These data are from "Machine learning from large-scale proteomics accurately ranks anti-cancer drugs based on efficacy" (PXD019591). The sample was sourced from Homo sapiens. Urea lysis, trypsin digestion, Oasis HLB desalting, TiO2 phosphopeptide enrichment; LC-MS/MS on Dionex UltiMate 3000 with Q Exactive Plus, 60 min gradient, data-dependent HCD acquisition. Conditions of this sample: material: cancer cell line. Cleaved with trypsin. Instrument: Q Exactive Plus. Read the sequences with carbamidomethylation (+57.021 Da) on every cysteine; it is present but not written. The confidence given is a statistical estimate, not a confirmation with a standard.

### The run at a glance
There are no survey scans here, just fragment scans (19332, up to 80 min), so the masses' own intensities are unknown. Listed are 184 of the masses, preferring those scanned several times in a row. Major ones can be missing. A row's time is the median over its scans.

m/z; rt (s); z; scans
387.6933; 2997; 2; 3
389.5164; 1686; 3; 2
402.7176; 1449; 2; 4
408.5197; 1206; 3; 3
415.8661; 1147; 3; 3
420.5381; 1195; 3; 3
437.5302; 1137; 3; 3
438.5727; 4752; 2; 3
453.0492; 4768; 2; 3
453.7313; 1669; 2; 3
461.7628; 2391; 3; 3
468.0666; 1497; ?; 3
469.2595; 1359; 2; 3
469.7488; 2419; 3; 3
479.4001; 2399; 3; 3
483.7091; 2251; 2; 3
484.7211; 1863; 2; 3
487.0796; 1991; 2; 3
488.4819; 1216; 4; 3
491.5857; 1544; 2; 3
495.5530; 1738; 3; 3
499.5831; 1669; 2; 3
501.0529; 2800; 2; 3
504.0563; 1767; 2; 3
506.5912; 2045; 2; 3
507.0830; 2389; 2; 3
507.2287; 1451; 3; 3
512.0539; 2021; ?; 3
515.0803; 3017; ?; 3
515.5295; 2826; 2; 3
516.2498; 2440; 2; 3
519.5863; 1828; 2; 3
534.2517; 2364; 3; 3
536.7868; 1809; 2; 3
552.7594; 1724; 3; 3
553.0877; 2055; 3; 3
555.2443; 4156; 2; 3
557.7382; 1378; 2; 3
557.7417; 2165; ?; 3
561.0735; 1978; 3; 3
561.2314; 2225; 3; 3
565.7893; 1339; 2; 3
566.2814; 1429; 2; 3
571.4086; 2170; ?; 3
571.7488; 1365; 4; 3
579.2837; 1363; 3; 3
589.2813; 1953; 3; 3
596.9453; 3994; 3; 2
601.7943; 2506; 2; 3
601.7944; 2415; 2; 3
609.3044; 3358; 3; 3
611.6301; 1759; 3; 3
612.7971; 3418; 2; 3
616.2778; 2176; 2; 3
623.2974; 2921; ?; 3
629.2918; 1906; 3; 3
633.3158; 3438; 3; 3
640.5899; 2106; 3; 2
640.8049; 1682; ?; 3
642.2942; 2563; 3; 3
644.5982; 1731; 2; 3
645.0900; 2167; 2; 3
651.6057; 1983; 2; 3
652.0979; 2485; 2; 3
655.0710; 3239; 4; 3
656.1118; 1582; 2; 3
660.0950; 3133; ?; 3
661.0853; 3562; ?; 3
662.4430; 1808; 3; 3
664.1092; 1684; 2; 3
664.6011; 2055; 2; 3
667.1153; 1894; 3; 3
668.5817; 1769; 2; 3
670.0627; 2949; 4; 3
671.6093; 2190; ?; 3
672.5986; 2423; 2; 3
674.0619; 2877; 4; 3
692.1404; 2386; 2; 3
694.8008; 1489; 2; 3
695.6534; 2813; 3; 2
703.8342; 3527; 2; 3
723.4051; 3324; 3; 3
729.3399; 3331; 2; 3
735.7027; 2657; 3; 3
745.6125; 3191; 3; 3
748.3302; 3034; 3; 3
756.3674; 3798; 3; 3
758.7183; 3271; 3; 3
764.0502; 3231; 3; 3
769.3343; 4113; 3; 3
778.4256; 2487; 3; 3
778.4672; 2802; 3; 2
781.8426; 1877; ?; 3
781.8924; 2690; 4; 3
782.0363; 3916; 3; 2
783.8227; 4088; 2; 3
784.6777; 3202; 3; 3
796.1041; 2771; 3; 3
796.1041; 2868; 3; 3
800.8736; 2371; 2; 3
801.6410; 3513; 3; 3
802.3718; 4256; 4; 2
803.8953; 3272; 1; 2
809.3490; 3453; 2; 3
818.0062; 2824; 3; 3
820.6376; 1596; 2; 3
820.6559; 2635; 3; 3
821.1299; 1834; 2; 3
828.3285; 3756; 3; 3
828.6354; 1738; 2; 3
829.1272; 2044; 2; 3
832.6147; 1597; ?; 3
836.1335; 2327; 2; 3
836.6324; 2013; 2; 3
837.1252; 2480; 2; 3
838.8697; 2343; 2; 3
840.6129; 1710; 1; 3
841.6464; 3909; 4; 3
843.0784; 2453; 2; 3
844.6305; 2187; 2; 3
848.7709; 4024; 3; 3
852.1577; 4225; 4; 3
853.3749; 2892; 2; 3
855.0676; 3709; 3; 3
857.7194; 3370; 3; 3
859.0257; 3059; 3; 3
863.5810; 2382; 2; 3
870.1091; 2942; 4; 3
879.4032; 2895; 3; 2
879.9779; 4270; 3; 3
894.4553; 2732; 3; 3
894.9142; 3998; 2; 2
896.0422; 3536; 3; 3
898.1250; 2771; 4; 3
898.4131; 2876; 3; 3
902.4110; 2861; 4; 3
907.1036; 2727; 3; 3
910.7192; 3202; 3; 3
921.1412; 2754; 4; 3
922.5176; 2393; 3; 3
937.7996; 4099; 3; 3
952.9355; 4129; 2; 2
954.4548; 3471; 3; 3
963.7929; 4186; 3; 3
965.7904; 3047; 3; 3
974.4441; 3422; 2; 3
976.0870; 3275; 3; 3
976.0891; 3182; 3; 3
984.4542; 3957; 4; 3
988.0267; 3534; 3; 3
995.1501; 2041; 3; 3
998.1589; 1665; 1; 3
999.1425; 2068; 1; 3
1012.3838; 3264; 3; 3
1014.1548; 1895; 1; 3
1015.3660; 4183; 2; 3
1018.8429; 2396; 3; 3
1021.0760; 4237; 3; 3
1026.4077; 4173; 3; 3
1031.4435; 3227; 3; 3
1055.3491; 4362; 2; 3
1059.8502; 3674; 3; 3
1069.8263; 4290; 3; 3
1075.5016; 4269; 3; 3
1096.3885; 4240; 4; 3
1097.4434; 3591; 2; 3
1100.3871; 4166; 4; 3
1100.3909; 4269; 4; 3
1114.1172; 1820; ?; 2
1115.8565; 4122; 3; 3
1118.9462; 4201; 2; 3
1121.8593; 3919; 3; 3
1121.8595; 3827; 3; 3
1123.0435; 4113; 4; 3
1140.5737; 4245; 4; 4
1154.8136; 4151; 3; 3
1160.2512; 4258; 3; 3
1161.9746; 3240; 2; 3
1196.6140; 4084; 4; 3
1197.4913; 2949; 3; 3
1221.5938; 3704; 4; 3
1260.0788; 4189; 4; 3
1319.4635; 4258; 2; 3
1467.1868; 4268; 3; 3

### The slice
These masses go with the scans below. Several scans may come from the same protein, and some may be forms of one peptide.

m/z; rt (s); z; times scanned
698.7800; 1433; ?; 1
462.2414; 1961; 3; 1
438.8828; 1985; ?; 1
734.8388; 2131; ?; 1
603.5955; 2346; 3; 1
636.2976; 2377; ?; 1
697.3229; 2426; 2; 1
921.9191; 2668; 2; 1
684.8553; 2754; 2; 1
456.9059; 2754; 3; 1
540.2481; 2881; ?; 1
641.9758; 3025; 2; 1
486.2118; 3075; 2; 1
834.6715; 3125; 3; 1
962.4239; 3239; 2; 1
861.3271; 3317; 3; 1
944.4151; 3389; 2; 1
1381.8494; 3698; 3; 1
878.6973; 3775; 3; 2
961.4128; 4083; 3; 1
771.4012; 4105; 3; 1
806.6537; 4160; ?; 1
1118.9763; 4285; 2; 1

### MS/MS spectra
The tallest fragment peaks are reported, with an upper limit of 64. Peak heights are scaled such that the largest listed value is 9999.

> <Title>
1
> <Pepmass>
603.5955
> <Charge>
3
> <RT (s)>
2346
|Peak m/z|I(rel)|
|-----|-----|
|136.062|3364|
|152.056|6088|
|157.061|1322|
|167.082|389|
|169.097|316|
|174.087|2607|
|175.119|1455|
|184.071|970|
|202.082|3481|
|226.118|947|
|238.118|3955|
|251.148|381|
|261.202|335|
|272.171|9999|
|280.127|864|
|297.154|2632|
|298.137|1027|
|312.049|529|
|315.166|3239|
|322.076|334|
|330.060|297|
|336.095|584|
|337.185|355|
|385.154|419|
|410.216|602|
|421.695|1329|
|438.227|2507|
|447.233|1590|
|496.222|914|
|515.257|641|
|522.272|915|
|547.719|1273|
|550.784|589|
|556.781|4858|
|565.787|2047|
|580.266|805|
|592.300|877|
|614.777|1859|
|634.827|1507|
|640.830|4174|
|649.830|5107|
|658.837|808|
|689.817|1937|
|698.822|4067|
Candidate: NSLPAS(+79.97)PAHQLSSS(+79.97)PR, probability 0.70; else NSLPAS(+79.97)PAHQLS(+79.97)SSPR, probability 0.20; else NSLPAS(+79.97)PAHQLSS(+79.97)SPR, probability 0.10
From: Histone-lysine N-methyltransferase, H3 lysine-79 specific (DOT1L, Q8TEK3)
Peak identities, assuming the first: y1 at 175.119, y2 at 272.171, y8^2+ at 496.222, y10^2+ at 580.266, b2 at 202.082, b3 at 315.166, y5-98 at 515.257, y8-98^2+ at 447.233, y11-98^2+ at 614.777, y13-98^2+ at 698.822, b2-18 at 184.071, b3-18 at 297.154, b3-17 at 298.137, a2 at 174.087, int. PA at 169.097, int. PAS(+79.97) at 336.095

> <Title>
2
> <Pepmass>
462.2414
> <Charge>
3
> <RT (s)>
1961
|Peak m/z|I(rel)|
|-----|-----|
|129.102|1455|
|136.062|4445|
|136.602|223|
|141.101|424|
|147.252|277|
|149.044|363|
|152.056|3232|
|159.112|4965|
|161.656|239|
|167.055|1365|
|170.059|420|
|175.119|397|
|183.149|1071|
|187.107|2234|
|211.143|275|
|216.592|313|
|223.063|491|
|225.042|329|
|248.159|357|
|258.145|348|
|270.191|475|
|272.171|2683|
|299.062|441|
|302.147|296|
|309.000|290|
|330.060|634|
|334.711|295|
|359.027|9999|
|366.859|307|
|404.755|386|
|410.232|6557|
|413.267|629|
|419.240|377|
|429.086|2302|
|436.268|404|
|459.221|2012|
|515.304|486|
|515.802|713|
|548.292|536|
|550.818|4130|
Candidate: SVAPLPPQRS(+79.97)PR, probability 0.90
From: Rhotekin (RTKN, Q9BST9)
Peak identities: y1 at 175.119, y2 at 272.171, y7^2+ at 459.221, b2 at 187.107, b3 at 258.145, y7-98^2+ at 410.232, y9-98^2+ at 515.304, y10-98^2+ at 550.818, a2 at 159.112, int. PL-28 at 183.149, int. PL at 211.143

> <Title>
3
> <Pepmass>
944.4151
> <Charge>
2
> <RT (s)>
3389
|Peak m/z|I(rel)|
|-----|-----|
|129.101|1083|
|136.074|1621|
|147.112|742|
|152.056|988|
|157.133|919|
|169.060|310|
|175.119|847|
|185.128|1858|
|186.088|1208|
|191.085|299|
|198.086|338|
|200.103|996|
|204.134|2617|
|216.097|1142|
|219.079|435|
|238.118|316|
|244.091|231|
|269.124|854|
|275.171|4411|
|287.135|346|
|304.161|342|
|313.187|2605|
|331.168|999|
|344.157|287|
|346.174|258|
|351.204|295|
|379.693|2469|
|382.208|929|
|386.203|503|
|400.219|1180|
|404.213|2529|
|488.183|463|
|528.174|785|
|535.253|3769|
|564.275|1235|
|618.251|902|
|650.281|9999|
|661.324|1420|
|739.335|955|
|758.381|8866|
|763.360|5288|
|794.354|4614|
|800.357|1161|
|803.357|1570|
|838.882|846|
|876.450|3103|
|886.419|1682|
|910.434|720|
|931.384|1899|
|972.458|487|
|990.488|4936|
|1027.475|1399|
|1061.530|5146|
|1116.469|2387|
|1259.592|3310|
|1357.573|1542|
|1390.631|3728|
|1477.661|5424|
Candidate: IAQSMS(+79.97)EANLIDMEAGK, probability 0.99
From: Metastasis-associated in colon cancer protein 1 (MACC1, Q6ZN28)
Peak identities: y1 at 147.112, y2 at 204.134, y3 at 275.171, y4 at 404.213, y5 at 535.253, y6 at 650.281, y7 at 763.360, y8 at 876.450, y9 at 990.488, y10 at 1061.530, y12 at 1357.573, b2 at 185.128, b3 at 313.187, b4 at 400.219, y1-18 at 129.101, y4-18 at 386.203, y12-98 at 1259.592, y13-98 at 1390.631, y14-98 at 1477.661, y14-98^2+ at 739.335, y15-98^2+ at 803.357, y16-98^2+ at 838.882, b4-18 at 382.208, b8-98 at 800.357, b10-98 at 1027.475, a2 at 157.133, int. AN at 186.088, int. SM-28 at 191.085, int. QS-18 at 198.086, int. AQ at 200.103, int. QS at 216.097, int. SM at 219.079, int. AQS-18 at 269.124, int. AQS at 287.135

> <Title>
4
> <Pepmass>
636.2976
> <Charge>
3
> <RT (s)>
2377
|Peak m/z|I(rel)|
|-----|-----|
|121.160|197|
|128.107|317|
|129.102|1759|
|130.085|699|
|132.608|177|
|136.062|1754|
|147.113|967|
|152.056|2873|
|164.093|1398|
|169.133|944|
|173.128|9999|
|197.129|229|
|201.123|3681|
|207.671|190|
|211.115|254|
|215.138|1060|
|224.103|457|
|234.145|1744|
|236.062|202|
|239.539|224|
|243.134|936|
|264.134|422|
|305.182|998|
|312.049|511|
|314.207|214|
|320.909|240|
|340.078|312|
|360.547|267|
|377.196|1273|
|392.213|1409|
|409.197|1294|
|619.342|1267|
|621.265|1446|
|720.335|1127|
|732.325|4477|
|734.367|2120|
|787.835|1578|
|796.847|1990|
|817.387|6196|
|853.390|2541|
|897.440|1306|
Candidate: VTRS(+79.97)PPETAAPVEDMAR, probability 0.45; else VTRSPPET(+79.97)AAPVEDMAR, probability 0.40
From: SH3 domain-binding protein 1 (SH3BP1, Q9Y3L3) (or a close relative)
Peak identities, assuming the first: y3 at 377.196, y6 at 720.335, y7 at 817.387, y7^2+ at 409.197, b2 at 201.123, a2 at 173.128, int. PV-28 at 169.133, int. PV at 197.129

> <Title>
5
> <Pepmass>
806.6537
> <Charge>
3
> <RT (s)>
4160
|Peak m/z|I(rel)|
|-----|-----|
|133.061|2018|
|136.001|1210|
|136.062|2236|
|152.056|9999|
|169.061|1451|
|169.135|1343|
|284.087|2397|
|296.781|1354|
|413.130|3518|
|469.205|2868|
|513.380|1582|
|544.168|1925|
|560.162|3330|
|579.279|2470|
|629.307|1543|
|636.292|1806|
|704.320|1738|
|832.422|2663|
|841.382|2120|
Candidate: (-17.03)-QGDEMRHFFFS(+79.97)SQTS(+79.97)TLEK, probability 0.10; else (-17.03)-QGDEMRHFFFS(+79.97)S(+79.97)QTSTLEK, probability 0.10; else (-17.03)-QGDEMRHFFFSS(+79.97)QTS(+79.97)TLEK, probability 0.10; else (-17.03)-QGDEMRHFFFSSQTS(+79.97)T(+79.97)LEK, probability 0.05
From: Isoform 5 of Solute carrier family 2, facilitated glucose transporter member 14 (SLC2A14, Q8TDB8-5), if the peptide is right
Peak identities, assuming the first: b2 at 169.061, b3 at 284.087, b4 at 413.130, b5 at 544.168

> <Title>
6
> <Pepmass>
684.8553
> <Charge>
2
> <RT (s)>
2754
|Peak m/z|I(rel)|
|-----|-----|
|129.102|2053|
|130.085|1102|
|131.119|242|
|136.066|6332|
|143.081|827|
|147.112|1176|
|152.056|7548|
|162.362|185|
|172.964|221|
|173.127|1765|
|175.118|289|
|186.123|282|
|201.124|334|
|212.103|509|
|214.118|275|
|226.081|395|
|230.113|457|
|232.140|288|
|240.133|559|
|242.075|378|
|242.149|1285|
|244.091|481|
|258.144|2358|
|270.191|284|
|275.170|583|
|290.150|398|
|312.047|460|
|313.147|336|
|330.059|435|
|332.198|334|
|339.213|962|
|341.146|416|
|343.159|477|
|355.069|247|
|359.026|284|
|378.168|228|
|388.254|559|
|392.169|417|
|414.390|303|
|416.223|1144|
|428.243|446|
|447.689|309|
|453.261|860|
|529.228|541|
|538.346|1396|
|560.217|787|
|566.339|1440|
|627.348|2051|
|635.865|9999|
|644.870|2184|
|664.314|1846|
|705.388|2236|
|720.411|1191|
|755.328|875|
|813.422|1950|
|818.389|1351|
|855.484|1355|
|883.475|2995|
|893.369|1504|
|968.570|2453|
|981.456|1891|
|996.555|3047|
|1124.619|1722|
Candidate: RLS(+79.97)NLPGYLQK, probability 0.99
From: Metastasis-associated in colon cancer protein 1 (MACC1, Q6ZN28)
Peak identities: y1 at 147.112, y2 at 275.170, y3 at 388.254, y6 at 705.388, b2 at 270.191, b5 at 664.314, b7 at 818.389, b8 at 981.456, y1-18 at 129.102, y1-17 at 130.085, y2-17 at 258.144, b3-98 at 339.213, b5-98 at 566.339, b6-98^2+ at 332.198, b7-98 at 720.411, b8-98 at 883.475, b9-98 at 996.555, b10-98 at 1124.619, parent-98^2+ at 635.865, int. LQ at 242.149

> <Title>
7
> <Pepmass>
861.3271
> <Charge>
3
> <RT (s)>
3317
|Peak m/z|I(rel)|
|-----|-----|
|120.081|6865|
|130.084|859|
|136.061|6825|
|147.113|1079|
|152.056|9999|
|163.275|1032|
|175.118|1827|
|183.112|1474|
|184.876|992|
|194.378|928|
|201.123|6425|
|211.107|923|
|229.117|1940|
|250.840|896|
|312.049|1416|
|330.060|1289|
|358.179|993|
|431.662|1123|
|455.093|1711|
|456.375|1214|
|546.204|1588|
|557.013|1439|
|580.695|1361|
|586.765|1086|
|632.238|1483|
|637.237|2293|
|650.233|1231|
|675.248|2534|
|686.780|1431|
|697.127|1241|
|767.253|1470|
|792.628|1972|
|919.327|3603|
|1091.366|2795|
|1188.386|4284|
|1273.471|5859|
Candidate: EVFSSCSSEVVLS(+79.97)GDDEEY(+79.97)QR, probability 0.90
From: Neuroblast differentiation-associated protein AHNAK (AHNAK, Q09666)
Peak identities: y1 at 175.118, y3 at 546.204, y4 at 675.248, y6 at 919.327, y8 at 1091.366, b2 at 229.117, y9-98^2+ at 580.695, y10-98 at 1273.471, y10-98^2+ at 637.237, y11-98^2+ at 686.780, b2-18 at 211.107, b3-18 at 358.179, a2 at 201.123, imm(F) at 120.081

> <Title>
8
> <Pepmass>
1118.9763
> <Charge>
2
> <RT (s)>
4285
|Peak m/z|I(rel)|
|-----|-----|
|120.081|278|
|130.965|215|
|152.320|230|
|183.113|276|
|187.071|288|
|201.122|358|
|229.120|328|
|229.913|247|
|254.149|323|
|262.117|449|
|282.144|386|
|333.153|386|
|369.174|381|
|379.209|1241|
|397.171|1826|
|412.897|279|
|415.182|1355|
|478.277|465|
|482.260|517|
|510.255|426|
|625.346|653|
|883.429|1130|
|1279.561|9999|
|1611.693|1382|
Candidate: EVADIFNAPS(+79.97)DDEEFVGFR, probability 0.90
From: Cell division cycle-associated 7-like protein (CDCA7L, Q96GN5)
Peak identities: y3 at 379.209, y4 at 478.277, y5 at 625.346, y7 at 883.429, b2 at 229.120, b4 at 415.182, y11-98 at 1279.561, y14-98 at 1611.693, b3-18 at 282.144, b4-18 at 397.171, b5-18 at 510.255, a2 at 201.122, int. AD at 187.071, int. FN at 262.117, imm(F) at 120.081

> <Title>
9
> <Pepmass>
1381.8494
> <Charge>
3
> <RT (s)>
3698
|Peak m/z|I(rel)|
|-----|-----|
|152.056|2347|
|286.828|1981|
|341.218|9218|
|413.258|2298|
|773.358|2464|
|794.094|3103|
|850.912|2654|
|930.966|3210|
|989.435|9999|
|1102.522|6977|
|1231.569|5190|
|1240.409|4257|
Candidate: GEGTHS(+79.97)EEEGFAMDEEDS(+79.97)DGELNTWELSEGTNCPPK, probability 0.30; else GEGT(+79.97)HSEEEGFAMDEEDS(+79.97)DGELNTWELSEGTNCPPK, probability 0.15; else GEGTHS(+79.97)EEEGFAMDEEDSDGELNT(+79.97)WELSEGTNCPPK, probability 0.05
From: Coordinator of PRMT5 and differentiation stimulator (COPRS, Q9NQ92), if the peptide is right
Peak identities, assuming the first: y3 at 341.218, y7 at 773.358, y9 at 989.435, y10 at 1102.522, y11 at 1231.569, b11 at 1240.409

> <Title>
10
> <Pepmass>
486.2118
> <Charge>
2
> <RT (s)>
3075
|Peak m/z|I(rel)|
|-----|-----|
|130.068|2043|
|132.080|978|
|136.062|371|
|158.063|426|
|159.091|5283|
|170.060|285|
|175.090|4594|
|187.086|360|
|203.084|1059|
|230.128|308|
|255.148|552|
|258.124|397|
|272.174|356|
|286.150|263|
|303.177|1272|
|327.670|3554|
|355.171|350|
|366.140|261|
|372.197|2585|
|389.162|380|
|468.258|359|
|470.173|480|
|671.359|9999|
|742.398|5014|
Candidate: MAWLS(+79.97)QR, probability 0.99
From: Metastasis-associated in colon cancer protein 1 (MACC1, Q6ZN28)
Peak identities: y2 at 303.177, y3 at 470.173, b2 at 203.084, b3 at 389.162, y2-17 at 286.150, y3-98 at 372.197, y5-98 at 671.359, y6-98 at 742.398, a2 at 175.090, int. AW-28 at 230.128, int. AW at 258.124, imm(W) at 159.091

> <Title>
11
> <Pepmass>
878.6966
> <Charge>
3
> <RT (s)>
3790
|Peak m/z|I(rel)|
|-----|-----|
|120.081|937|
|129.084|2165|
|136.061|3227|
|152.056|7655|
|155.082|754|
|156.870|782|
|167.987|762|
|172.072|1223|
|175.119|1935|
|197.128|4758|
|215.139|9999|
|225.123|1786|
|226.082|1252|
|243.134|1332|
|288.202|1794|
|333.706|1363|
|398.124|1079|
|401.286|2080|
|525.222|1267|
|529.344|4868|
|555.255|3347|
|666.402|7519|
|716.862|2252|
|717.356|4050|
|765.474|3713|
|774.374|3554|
Candidate: EIENGNS(+79.97)FDS(+79.97)SGDELDVHQLLR, probability 0.30; else EIENGNS(+79.97)FDSS(+79.97)GDELDVHQLLR, probability 0.30; else EIENGNSFDS(+79.97)S(+79.97)GDELDVHQLLR, probability 0.30
From: Metastasis-associated in colon cancer protein 1 (MACC1, Q6ZN28)
Peak identities, assuming the first: y1 at 175.119, y2 at 288.202, y3 at 401.286, y4 at 529.344, y5 at 666.402, y5^2+ at 333.706, y6 at 765.474, b2 at 243.134, b2-18 at 225.123, a2 at 215.139, int. NG at 172.072, imm(F) at 120.081

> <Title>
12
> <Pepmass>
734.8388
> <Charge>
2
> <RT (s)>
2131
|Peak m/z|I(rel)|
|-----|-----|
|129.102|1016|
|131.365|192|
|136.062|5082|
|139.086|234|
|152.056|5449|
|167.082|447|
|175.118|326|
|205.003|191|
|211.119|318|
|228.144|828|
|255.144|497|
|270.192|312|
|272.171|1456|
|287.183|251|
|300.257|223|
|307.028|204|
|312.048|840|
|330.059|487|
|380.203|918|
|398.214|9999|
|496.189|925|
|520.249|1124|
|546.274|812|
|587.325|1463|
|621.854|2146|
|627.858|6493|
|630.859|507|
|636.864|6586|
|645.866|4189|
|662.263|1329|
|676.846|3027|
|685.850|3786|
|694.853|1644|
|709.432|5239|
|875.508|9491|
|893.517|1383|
Candidate: ARST(+79.97)PS(+79.97)PVLQPR, probability 0.75; else ARS(+79.97)TPS(+79.97)PVLQPR, probability 0.15
From: Histone-lysine N-methyltransferase, H3 lysine-79 specific (DOT1L, Q8TEK3)
Peak identities, assuming the first: y1 at 175.118, y2 at 272.171, y6 at 709.432, b2 at 228.144, b4 at 496.189, y2-17 at 255.144, y8-98 at 875.508, b2-17 at 211.119, b4-98 at 398.214, b6-98 at 662.263, a3 at 287.183, parent-98^2+ at 685.850

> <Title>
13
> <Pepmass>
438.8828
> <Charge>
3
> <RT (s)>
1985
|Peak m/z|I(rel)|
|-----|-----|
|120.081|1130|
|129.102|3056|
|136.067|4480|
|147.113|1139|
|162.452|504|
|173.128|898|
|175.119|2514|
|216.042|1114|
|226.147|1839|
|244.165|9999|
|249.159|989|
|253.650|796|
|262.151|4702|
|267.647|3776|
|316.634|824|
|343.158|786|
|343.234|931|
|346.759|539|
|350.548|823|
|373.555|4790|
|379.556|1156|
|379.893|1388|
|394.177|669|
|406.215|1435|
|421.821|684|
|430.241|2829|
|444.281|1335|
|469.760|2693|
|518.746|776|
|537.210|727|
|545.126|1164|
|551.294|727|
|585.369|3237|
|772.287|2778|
Candidate: VKGEY(+79.97)DVTVPK, probability 0.99
From: Neuroblast differentiation-associated protein AHNAK (AHNAK, Q09666)
Peak identities: y1 at 147.113, y2 at 244.165, y3 at 343.234, y4 at 444.281, b6 at 772.287, y1-18 at 129.102, int. GEY(+79.97)D at 545.126, imm(Y(ph)) at 216.042

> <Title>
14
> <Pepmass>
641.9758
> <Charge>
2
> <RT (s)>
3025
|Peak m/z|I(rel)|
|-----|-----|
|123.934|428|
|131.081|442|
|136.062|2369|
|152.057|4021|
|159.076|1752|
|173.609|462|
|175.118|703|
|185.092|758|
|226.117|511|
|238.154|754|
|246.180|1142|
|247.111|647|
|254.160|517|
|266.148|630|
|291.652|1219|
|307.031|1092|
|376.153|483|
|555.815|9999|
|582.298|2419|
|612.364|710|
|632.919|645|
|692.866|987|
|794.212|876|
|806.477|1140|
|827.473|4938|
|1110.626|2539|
Candidate: no peptide assigned

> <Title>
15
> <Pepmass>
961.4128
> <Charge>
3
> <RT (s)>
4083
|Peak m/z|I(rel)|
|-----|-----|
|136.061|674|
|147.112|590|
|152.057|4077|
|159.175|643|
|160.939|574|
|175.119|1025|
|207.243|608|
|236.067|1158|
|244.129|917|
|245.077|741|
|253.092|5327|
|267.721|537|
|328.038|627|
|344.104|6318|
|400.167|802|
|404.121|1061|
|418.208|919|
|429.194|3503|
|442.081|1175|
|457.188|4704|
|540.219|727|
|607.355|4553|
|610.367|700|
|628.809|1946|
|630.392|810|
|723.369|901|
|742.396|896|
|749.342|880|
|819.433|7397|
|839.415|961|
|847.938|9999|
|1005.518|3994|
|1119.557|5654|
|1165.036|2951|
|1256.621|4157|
Candidate: S(+79.97)CNITECQDPDLLHNWPDAFTLR, probability 0.90
From: Metastasis-associated in colon cancer protein 1 (MACC1, Q6ZN28)
Peak identities: y1 at 175.119, y5 at 607.355, y7 at 819.433, y8 at 1005.518, y9 at 1119.557, y10 at 1256.621, y10^2+ at 628.809, y14^2+ at 847.938, b2 at 328.038, b3 at 442.081, y14-17^2+ at 839.415, b3-98 at 344.104, b4-98 at 457.188, int. CQD at 404.121

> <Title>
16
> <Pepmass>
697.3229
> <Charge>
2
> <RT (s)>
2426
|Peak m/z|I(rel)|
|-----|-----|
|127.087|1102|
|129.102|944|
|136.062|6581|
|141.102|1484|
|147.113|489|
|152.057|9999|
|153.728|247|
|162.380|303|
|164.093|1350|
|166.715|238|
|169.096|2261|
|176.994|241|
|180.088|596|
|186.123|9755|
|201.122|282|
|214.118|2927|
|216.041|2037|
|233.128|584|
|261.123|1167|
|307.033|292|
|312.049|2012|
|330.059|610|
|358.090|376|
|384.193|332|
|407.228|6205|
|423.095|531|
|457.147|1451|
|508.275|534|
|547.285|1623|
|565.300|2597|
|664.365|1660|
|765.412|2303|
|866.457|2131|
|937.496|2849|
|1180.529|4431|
Candidate: NVY(+79.97)ATTVGTPYK, probability 0.99
From: Golgin subfamily A member 4 (GOLGA4, Q13439)
Peak identities: y1 at 147.113, y3 at 407.228, y4 at 508.275, y5 at 565.300, y6 at 664.365, y7 at 765.412, y8 at 866.457, y9 at 937.496, y10 at 1180.529, b2 at 214.118, b3 at 457.147, y1-18 at 129.102, y5-18 at 547.285, a2 at 186.123, int. TV at 201.122, int. PY-28 at 233.128, int. PY at 261.123, imm(Y(ph)) at 216.041

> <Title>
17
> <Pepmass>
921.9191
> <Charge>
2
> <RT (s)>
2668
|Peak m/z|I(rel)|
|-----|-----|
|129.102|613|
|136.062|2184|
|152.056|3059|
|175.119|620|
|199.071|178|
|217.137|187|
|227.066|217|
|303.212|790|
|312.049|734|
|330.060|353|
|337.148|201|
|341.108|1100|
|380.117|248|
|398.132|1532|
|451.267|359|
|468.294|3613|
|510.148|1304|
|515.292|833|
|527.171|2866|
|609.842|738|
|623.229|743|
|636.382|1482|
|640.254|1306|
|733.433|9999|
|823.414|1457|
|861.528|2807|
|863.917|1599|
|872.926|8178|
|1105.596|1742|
Candidate: (+42.01)-S(+79.97)DNGELEDKPPAPPVR, probability 0.99
From: Serine/threonine-protein kinase PAK 2 (PAK2, Q13177)
Peak identities: y1 at 175.119, y4 at 468.294, y6 at 636.382, y7 at 733.433, y8 at 861.528, y10 at 1105.596, y11^2+ at 609.842, y4-17 at 451.267, b2-98 at 227.066, b3-98 at 341.108, b4-98 at 398.132, b5-98 at 527.171, b6-98 at 640.254, parent-98^2+ at 872.926

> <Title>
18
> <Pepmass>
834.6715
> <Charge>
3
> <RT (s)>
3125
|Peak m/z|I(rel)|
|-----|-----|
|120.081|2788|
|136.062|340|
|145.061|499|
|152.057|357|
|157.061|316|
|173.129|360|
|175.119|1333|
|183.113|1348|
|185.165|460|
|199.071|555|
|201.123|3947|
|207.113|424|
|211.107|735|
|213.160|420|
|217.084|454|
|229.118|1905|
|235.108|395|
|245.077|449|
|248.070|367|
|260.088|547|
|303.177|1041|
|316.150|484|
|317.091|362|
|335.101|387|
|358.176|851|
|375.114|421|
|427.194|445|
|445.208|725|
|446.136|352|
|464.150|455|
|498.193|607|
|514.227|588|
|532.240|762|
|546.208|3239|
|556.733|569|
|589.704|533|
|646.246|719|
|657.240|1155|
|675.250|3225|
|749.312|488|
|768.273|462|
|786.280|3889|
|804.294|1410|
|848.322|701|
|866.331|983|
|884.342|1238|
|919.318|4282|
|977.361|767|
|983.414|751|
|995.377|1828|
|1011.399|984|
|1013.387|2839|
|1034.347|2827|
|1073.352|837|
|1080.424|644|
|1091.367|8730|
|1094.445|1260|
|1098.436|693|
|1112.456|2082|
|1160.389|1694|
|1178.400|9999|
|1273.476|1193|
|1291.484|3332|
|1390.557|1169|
Relative to scan 7, the neutral mass is about 79.97 Da lighter. The peaks in common include that scan's b2, y1, y3, y4, y6 and y8.
Candidate: EVFSSCSSEVVLSGDDEEY(+79.97)QR, probability 0.99
From: Neuroblast differentiation-associated protein AHNAK (AHNAK, Q09666)
Peak identities: y1 at 175.119, y2 at 303.177, y3 at 546.208, y4 at 675.250, y5 at 804.294, y6 at 919.318, y7 at 1034.347, y8 at 1091.367, y9 at 1178.400, y9^2+ at 589.704, y10 at 1291.484, y10^2+ at 646.246, y11 at 1390.557, b2 at 229.118, b8 at 884.342, b9 at 1013.387, b10 at 1112.456, y4-18 at 657.240, y5-18 at 786.280, y8-18 at 1073.352, y9-18 at 1160.389, y10-18 at 1273.476, y17-18^2+ at 1011.399, b2-18 at 211.107, b3-18 at 358.176, b4-18 at 445.208, b5-18 at 532.240, b8-18 at 866.331, b9-18 at 995.377, b10-18 at 1094.445, a2 at 201.123, int. SG at 145.061, int. VL-28 at 185.165, int. SE-18 at 199.071, int. FS-28 at 207.113, int. VL at 213.160, int. SE at 217.084, int. FS at 235.108, int. DE at 245.077, int. SC at 248.070, int. SGD at 260.088, int. SEV at 316.150, int. SSC-18 at 317.091, int. SSC at 335.101, int. SGDD at 375.114, imm(F) at 120.081

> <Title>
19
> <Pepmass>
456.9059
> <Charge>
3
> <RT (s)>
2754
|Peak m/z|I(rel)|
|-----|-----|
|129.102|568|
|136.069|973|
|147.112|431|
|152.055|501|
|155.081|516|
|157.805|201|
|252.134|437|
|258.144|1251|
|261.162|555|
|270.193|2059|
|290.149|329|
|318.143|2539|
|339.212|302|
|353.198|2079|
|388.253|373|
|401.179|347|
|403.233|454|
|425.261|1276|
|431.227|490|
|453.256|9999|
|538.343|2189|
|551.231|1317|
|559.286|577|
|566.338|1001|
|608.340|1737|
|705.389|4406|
The same neutral mass as scan 6, in a different charge state and at about the same time. Recurring here: scan 6's b2, y1, y3 and y6.
Candidate: RLS(+79.97)NLPGYLQK, probability 0.99
From: Metastasis-associated in colon cancer protein 1 (MACC1, Q6ZN28)
Peak identities: y1 at 147.112, y3 at 388.253, y5 at 608.340, y6 at 705.389, y6^2+ at 353.198, b2 at 270.193, b4 at 551.231, y1-18 at 129.102, y2-17 at 258.144, b3-98 at 339.212, b4-98 at 453.256, b5-98 at 566.338, int. PG at 155.081, int. PGY at 318.143, int. LPGY at 431.227, int. PGYLQ at 559.286

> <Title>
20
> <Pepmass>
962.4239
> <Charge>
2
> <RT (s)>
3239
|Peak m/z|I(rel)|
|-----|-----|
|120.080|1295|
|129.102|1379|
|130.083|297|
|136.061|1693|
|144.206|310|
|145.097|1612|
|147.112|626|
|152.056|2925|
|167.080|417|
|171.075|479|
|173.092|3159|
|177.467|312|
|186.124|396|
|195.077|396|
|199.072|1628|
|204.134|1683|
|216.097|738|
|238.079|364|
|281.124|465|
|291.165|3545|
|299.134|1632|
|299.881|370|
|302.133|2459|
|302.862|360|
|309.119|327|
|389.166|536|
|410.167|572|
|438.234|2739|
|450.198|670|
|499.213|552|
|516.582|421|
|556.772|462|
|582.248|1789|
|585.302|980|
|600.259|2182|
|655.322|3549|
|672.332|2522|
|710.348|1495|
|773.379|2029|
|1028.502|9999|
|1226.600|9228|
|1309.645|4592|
Candidate: TAESQT(+79.97)PTPSATSFFSGK, probability 0.99
From: Double-stranded RNA-specific adenosine deaminase (ADAR, P55265)
Peak identities: y1 at 147.112, y2 at 204.134, y3 at 291.165, y4 at 438.234, y5 at 585.302, y6 at 672.332, y7 at 773.379, y10 at 1028.502, y12 at 1226.600, b2 at 173.092, b3 at 302.133, b4 at 389.166, y1-18 at 129.102, y2-18 at 186.124, y13-98 at 1309.645, b5-18 at 499.213, b6-98 at 600.259, a2 at 145.097, int. SQ at 216.097, imm(F) at 120.080

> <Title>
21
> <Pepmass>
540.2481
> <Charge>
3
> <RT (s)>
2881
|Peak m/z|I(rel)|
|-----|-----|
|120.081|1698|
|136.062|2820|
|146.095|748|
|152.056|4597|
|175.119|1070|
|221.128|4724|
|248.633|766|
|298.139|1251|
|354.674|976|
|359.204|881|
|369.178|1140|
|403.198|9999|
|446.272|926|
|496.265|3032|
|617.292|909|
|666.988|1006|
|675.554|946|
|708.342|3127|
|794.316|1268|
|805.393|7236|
Candidate: TFS(+79.97)LDAVPPDHSPR, probability 0.45; else T(+79.97)FSLDAVPPDHSPR, probability 0.40
From: Rhotekin (RTKN, Q9BST9)
Peak identities, assuming the first: y1 at 175.119, y3 at 359.204, y4 at 496.265, y4^2+ at 248.633, y6 at 708.342, y6^2+ at 354.674, y7 at 805.393, y7^2+ at 403.198, b6-98 at 617.292, a2 at 221.128, imm(F) at 120.081

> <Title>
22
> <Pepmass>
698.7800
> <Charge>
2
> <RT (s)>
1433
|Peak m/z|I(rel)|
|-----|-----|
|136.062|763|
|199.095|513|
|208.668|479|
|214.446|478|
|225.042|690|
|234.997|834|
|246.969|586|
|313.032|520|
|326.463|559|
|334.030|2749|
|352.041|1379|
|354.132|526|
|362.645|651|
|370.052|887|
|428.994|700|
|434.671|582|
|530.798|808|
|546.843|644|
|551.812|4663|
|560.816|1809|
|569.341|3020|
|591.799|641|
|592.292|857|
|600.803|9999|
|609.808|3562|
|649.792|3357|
Candidate: QECEEETASADK, probability 0.60
From: Deleted in lung and esophageal cancer protein 1 (DLEC1, Q9Y238), if the peptide is right
Peak identities: y6 at 592.292

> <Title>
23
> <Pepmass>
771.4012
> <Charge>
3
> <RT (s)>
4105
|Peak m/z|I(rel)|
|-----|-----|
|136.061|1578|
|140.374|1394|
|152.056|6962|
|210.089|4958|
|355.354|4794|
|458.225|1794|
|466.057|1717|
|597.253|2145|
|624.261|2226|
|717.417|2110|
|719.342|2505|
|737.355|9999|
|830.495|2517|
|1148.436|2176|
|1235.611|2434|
Candidate: (+42.01)-SQQHTLPVTLS(+79.97)PALSQELLK, probability 0.45; else (+42.01)-SQQHTLPVT(+79.97)LSPALSQELLK, probability 0.15
From: Involucrin (IVL, P07476), if the peptide is right
Peak identities, assuming the first: y6 at 717.417, y7 at 830.495, b5 at 624.261, b6 at 737.355, b6-18 at 719.342, int. LSQE at 458.225

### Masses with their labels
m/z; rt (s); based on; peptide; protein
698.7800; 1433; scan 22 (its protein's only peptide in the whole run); QECEEETASADK (uncertain); DLEC1, if the peptide is right (rests on one peptide)
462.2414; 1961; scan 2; SVAPLPPQRS(+79.97)PR; RTKN
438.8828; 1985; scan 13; VKGEY(+79.97)DVTVPK; AHNAK
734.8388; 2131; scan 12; ARST(+79.97)PS(+79.97)PVLQPR (site uncertain); DOT1L
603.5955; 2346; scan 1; NSLPAS(+79.97)PAHQLSSS(+79.97)PR (site uncertain); DOT1L
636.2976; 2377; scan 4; VTRS(+79.97)PPETAAPVEDMAR (site uncertain); SH3BP1 (or a close relative)
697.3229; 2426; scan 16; NVY(+79.97)ATTVGTPYK; GOLGA4
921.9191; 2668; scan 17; (+42.01)-S(+79.97)DNGELEDKPPAPPVR; PAK2
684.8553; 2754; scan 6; RLS(+79.97)NLPGYLQK; MACC1
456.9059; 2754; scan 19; RLS(+79.97)NLPGYLQK; MACC1
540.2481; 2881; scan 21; TFS(+79.97)LDAVPPDHSPR (site uncertain); RTKN
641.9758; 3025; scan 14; unknown; -
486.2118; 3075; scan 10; MAWLS(+79.97)QR; MACC1
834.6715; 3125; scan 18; EVFSSCSSEVVLSGDDEEY(+79.97)QR; AHNAK
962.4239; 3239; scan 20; TAESQT(+79.97)PTPSATSFFSGK; ADAR
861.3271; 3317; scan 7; EVFSSCSSEVVLS(+79.97)GDDEEY(+79.97)QR; AHNAK
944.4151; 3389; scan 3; IAQSMS(+79.97)EANLIDMEAGK; MACC1
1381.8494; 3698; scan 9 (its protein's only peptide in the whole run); GEGTHS(+79.97)EEEGFAMDEEDS(+79.97)DGELNTWELSEGTNCPPK (only a guess); COPRS, if the peptide is right (rests on one peptide)
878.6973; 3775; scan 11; EIENGNS(+79.97)FDS(+79.97)SGDELDVHQLLR (site uncertain); MACC1
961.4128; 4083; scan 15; S(+79.97)CNITECQDPDLLHNWPDAFTLR; MACC1
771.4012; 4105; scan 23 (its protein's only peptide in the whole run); (+42.01)-SQQHTLPVTLS(+79.97)PALSQELLK (only a guess); IVL, if the peptide is right (rests on one peptide)
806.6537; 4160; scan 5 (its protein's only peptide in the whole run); (-17.03)-QGDEMRHFFFS(+79.97)SQTS(+79.97)TLEK (only a guess); SLC2A14, if the peptide is right (rests on one peptide)
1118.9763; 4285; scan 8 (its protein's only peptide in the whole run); EVADIFNAPS(+79.97)DDEEFVGFR; CDCA7L (rests on one peptide)

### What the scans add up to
- Scans 1 and 12: 2 peptides of Histone-lysine N-methyltransferase, H3 lysine-79 specific (DOT1L, Q8TEK3). These scans cover residues 897-908 and 996-1011 of its 1537 residues.
- Scans 2 and 21: 2 peptides of Rhotekin (RTKN, Q9BST9). These scans cover residues 518-531 and 534-545 of its 563 residues.
- Scans 3, 6, 10, 11, 15 and 19: 5 peptides of Metastasis-associated in colon cancer protein 1 (MACC1, Q6ZN28). These scans cover residues 14-30, 34-56, 106-127, 180-186 and 513-523 of its 852 residues.
- Scans 7, 13 and 18: 2 peptides of Neuroblast differentiation-associated protein AHNAK (AHNAK, Q09666). These scans cover residues 103-123 and 711-721 of its 5890 residues.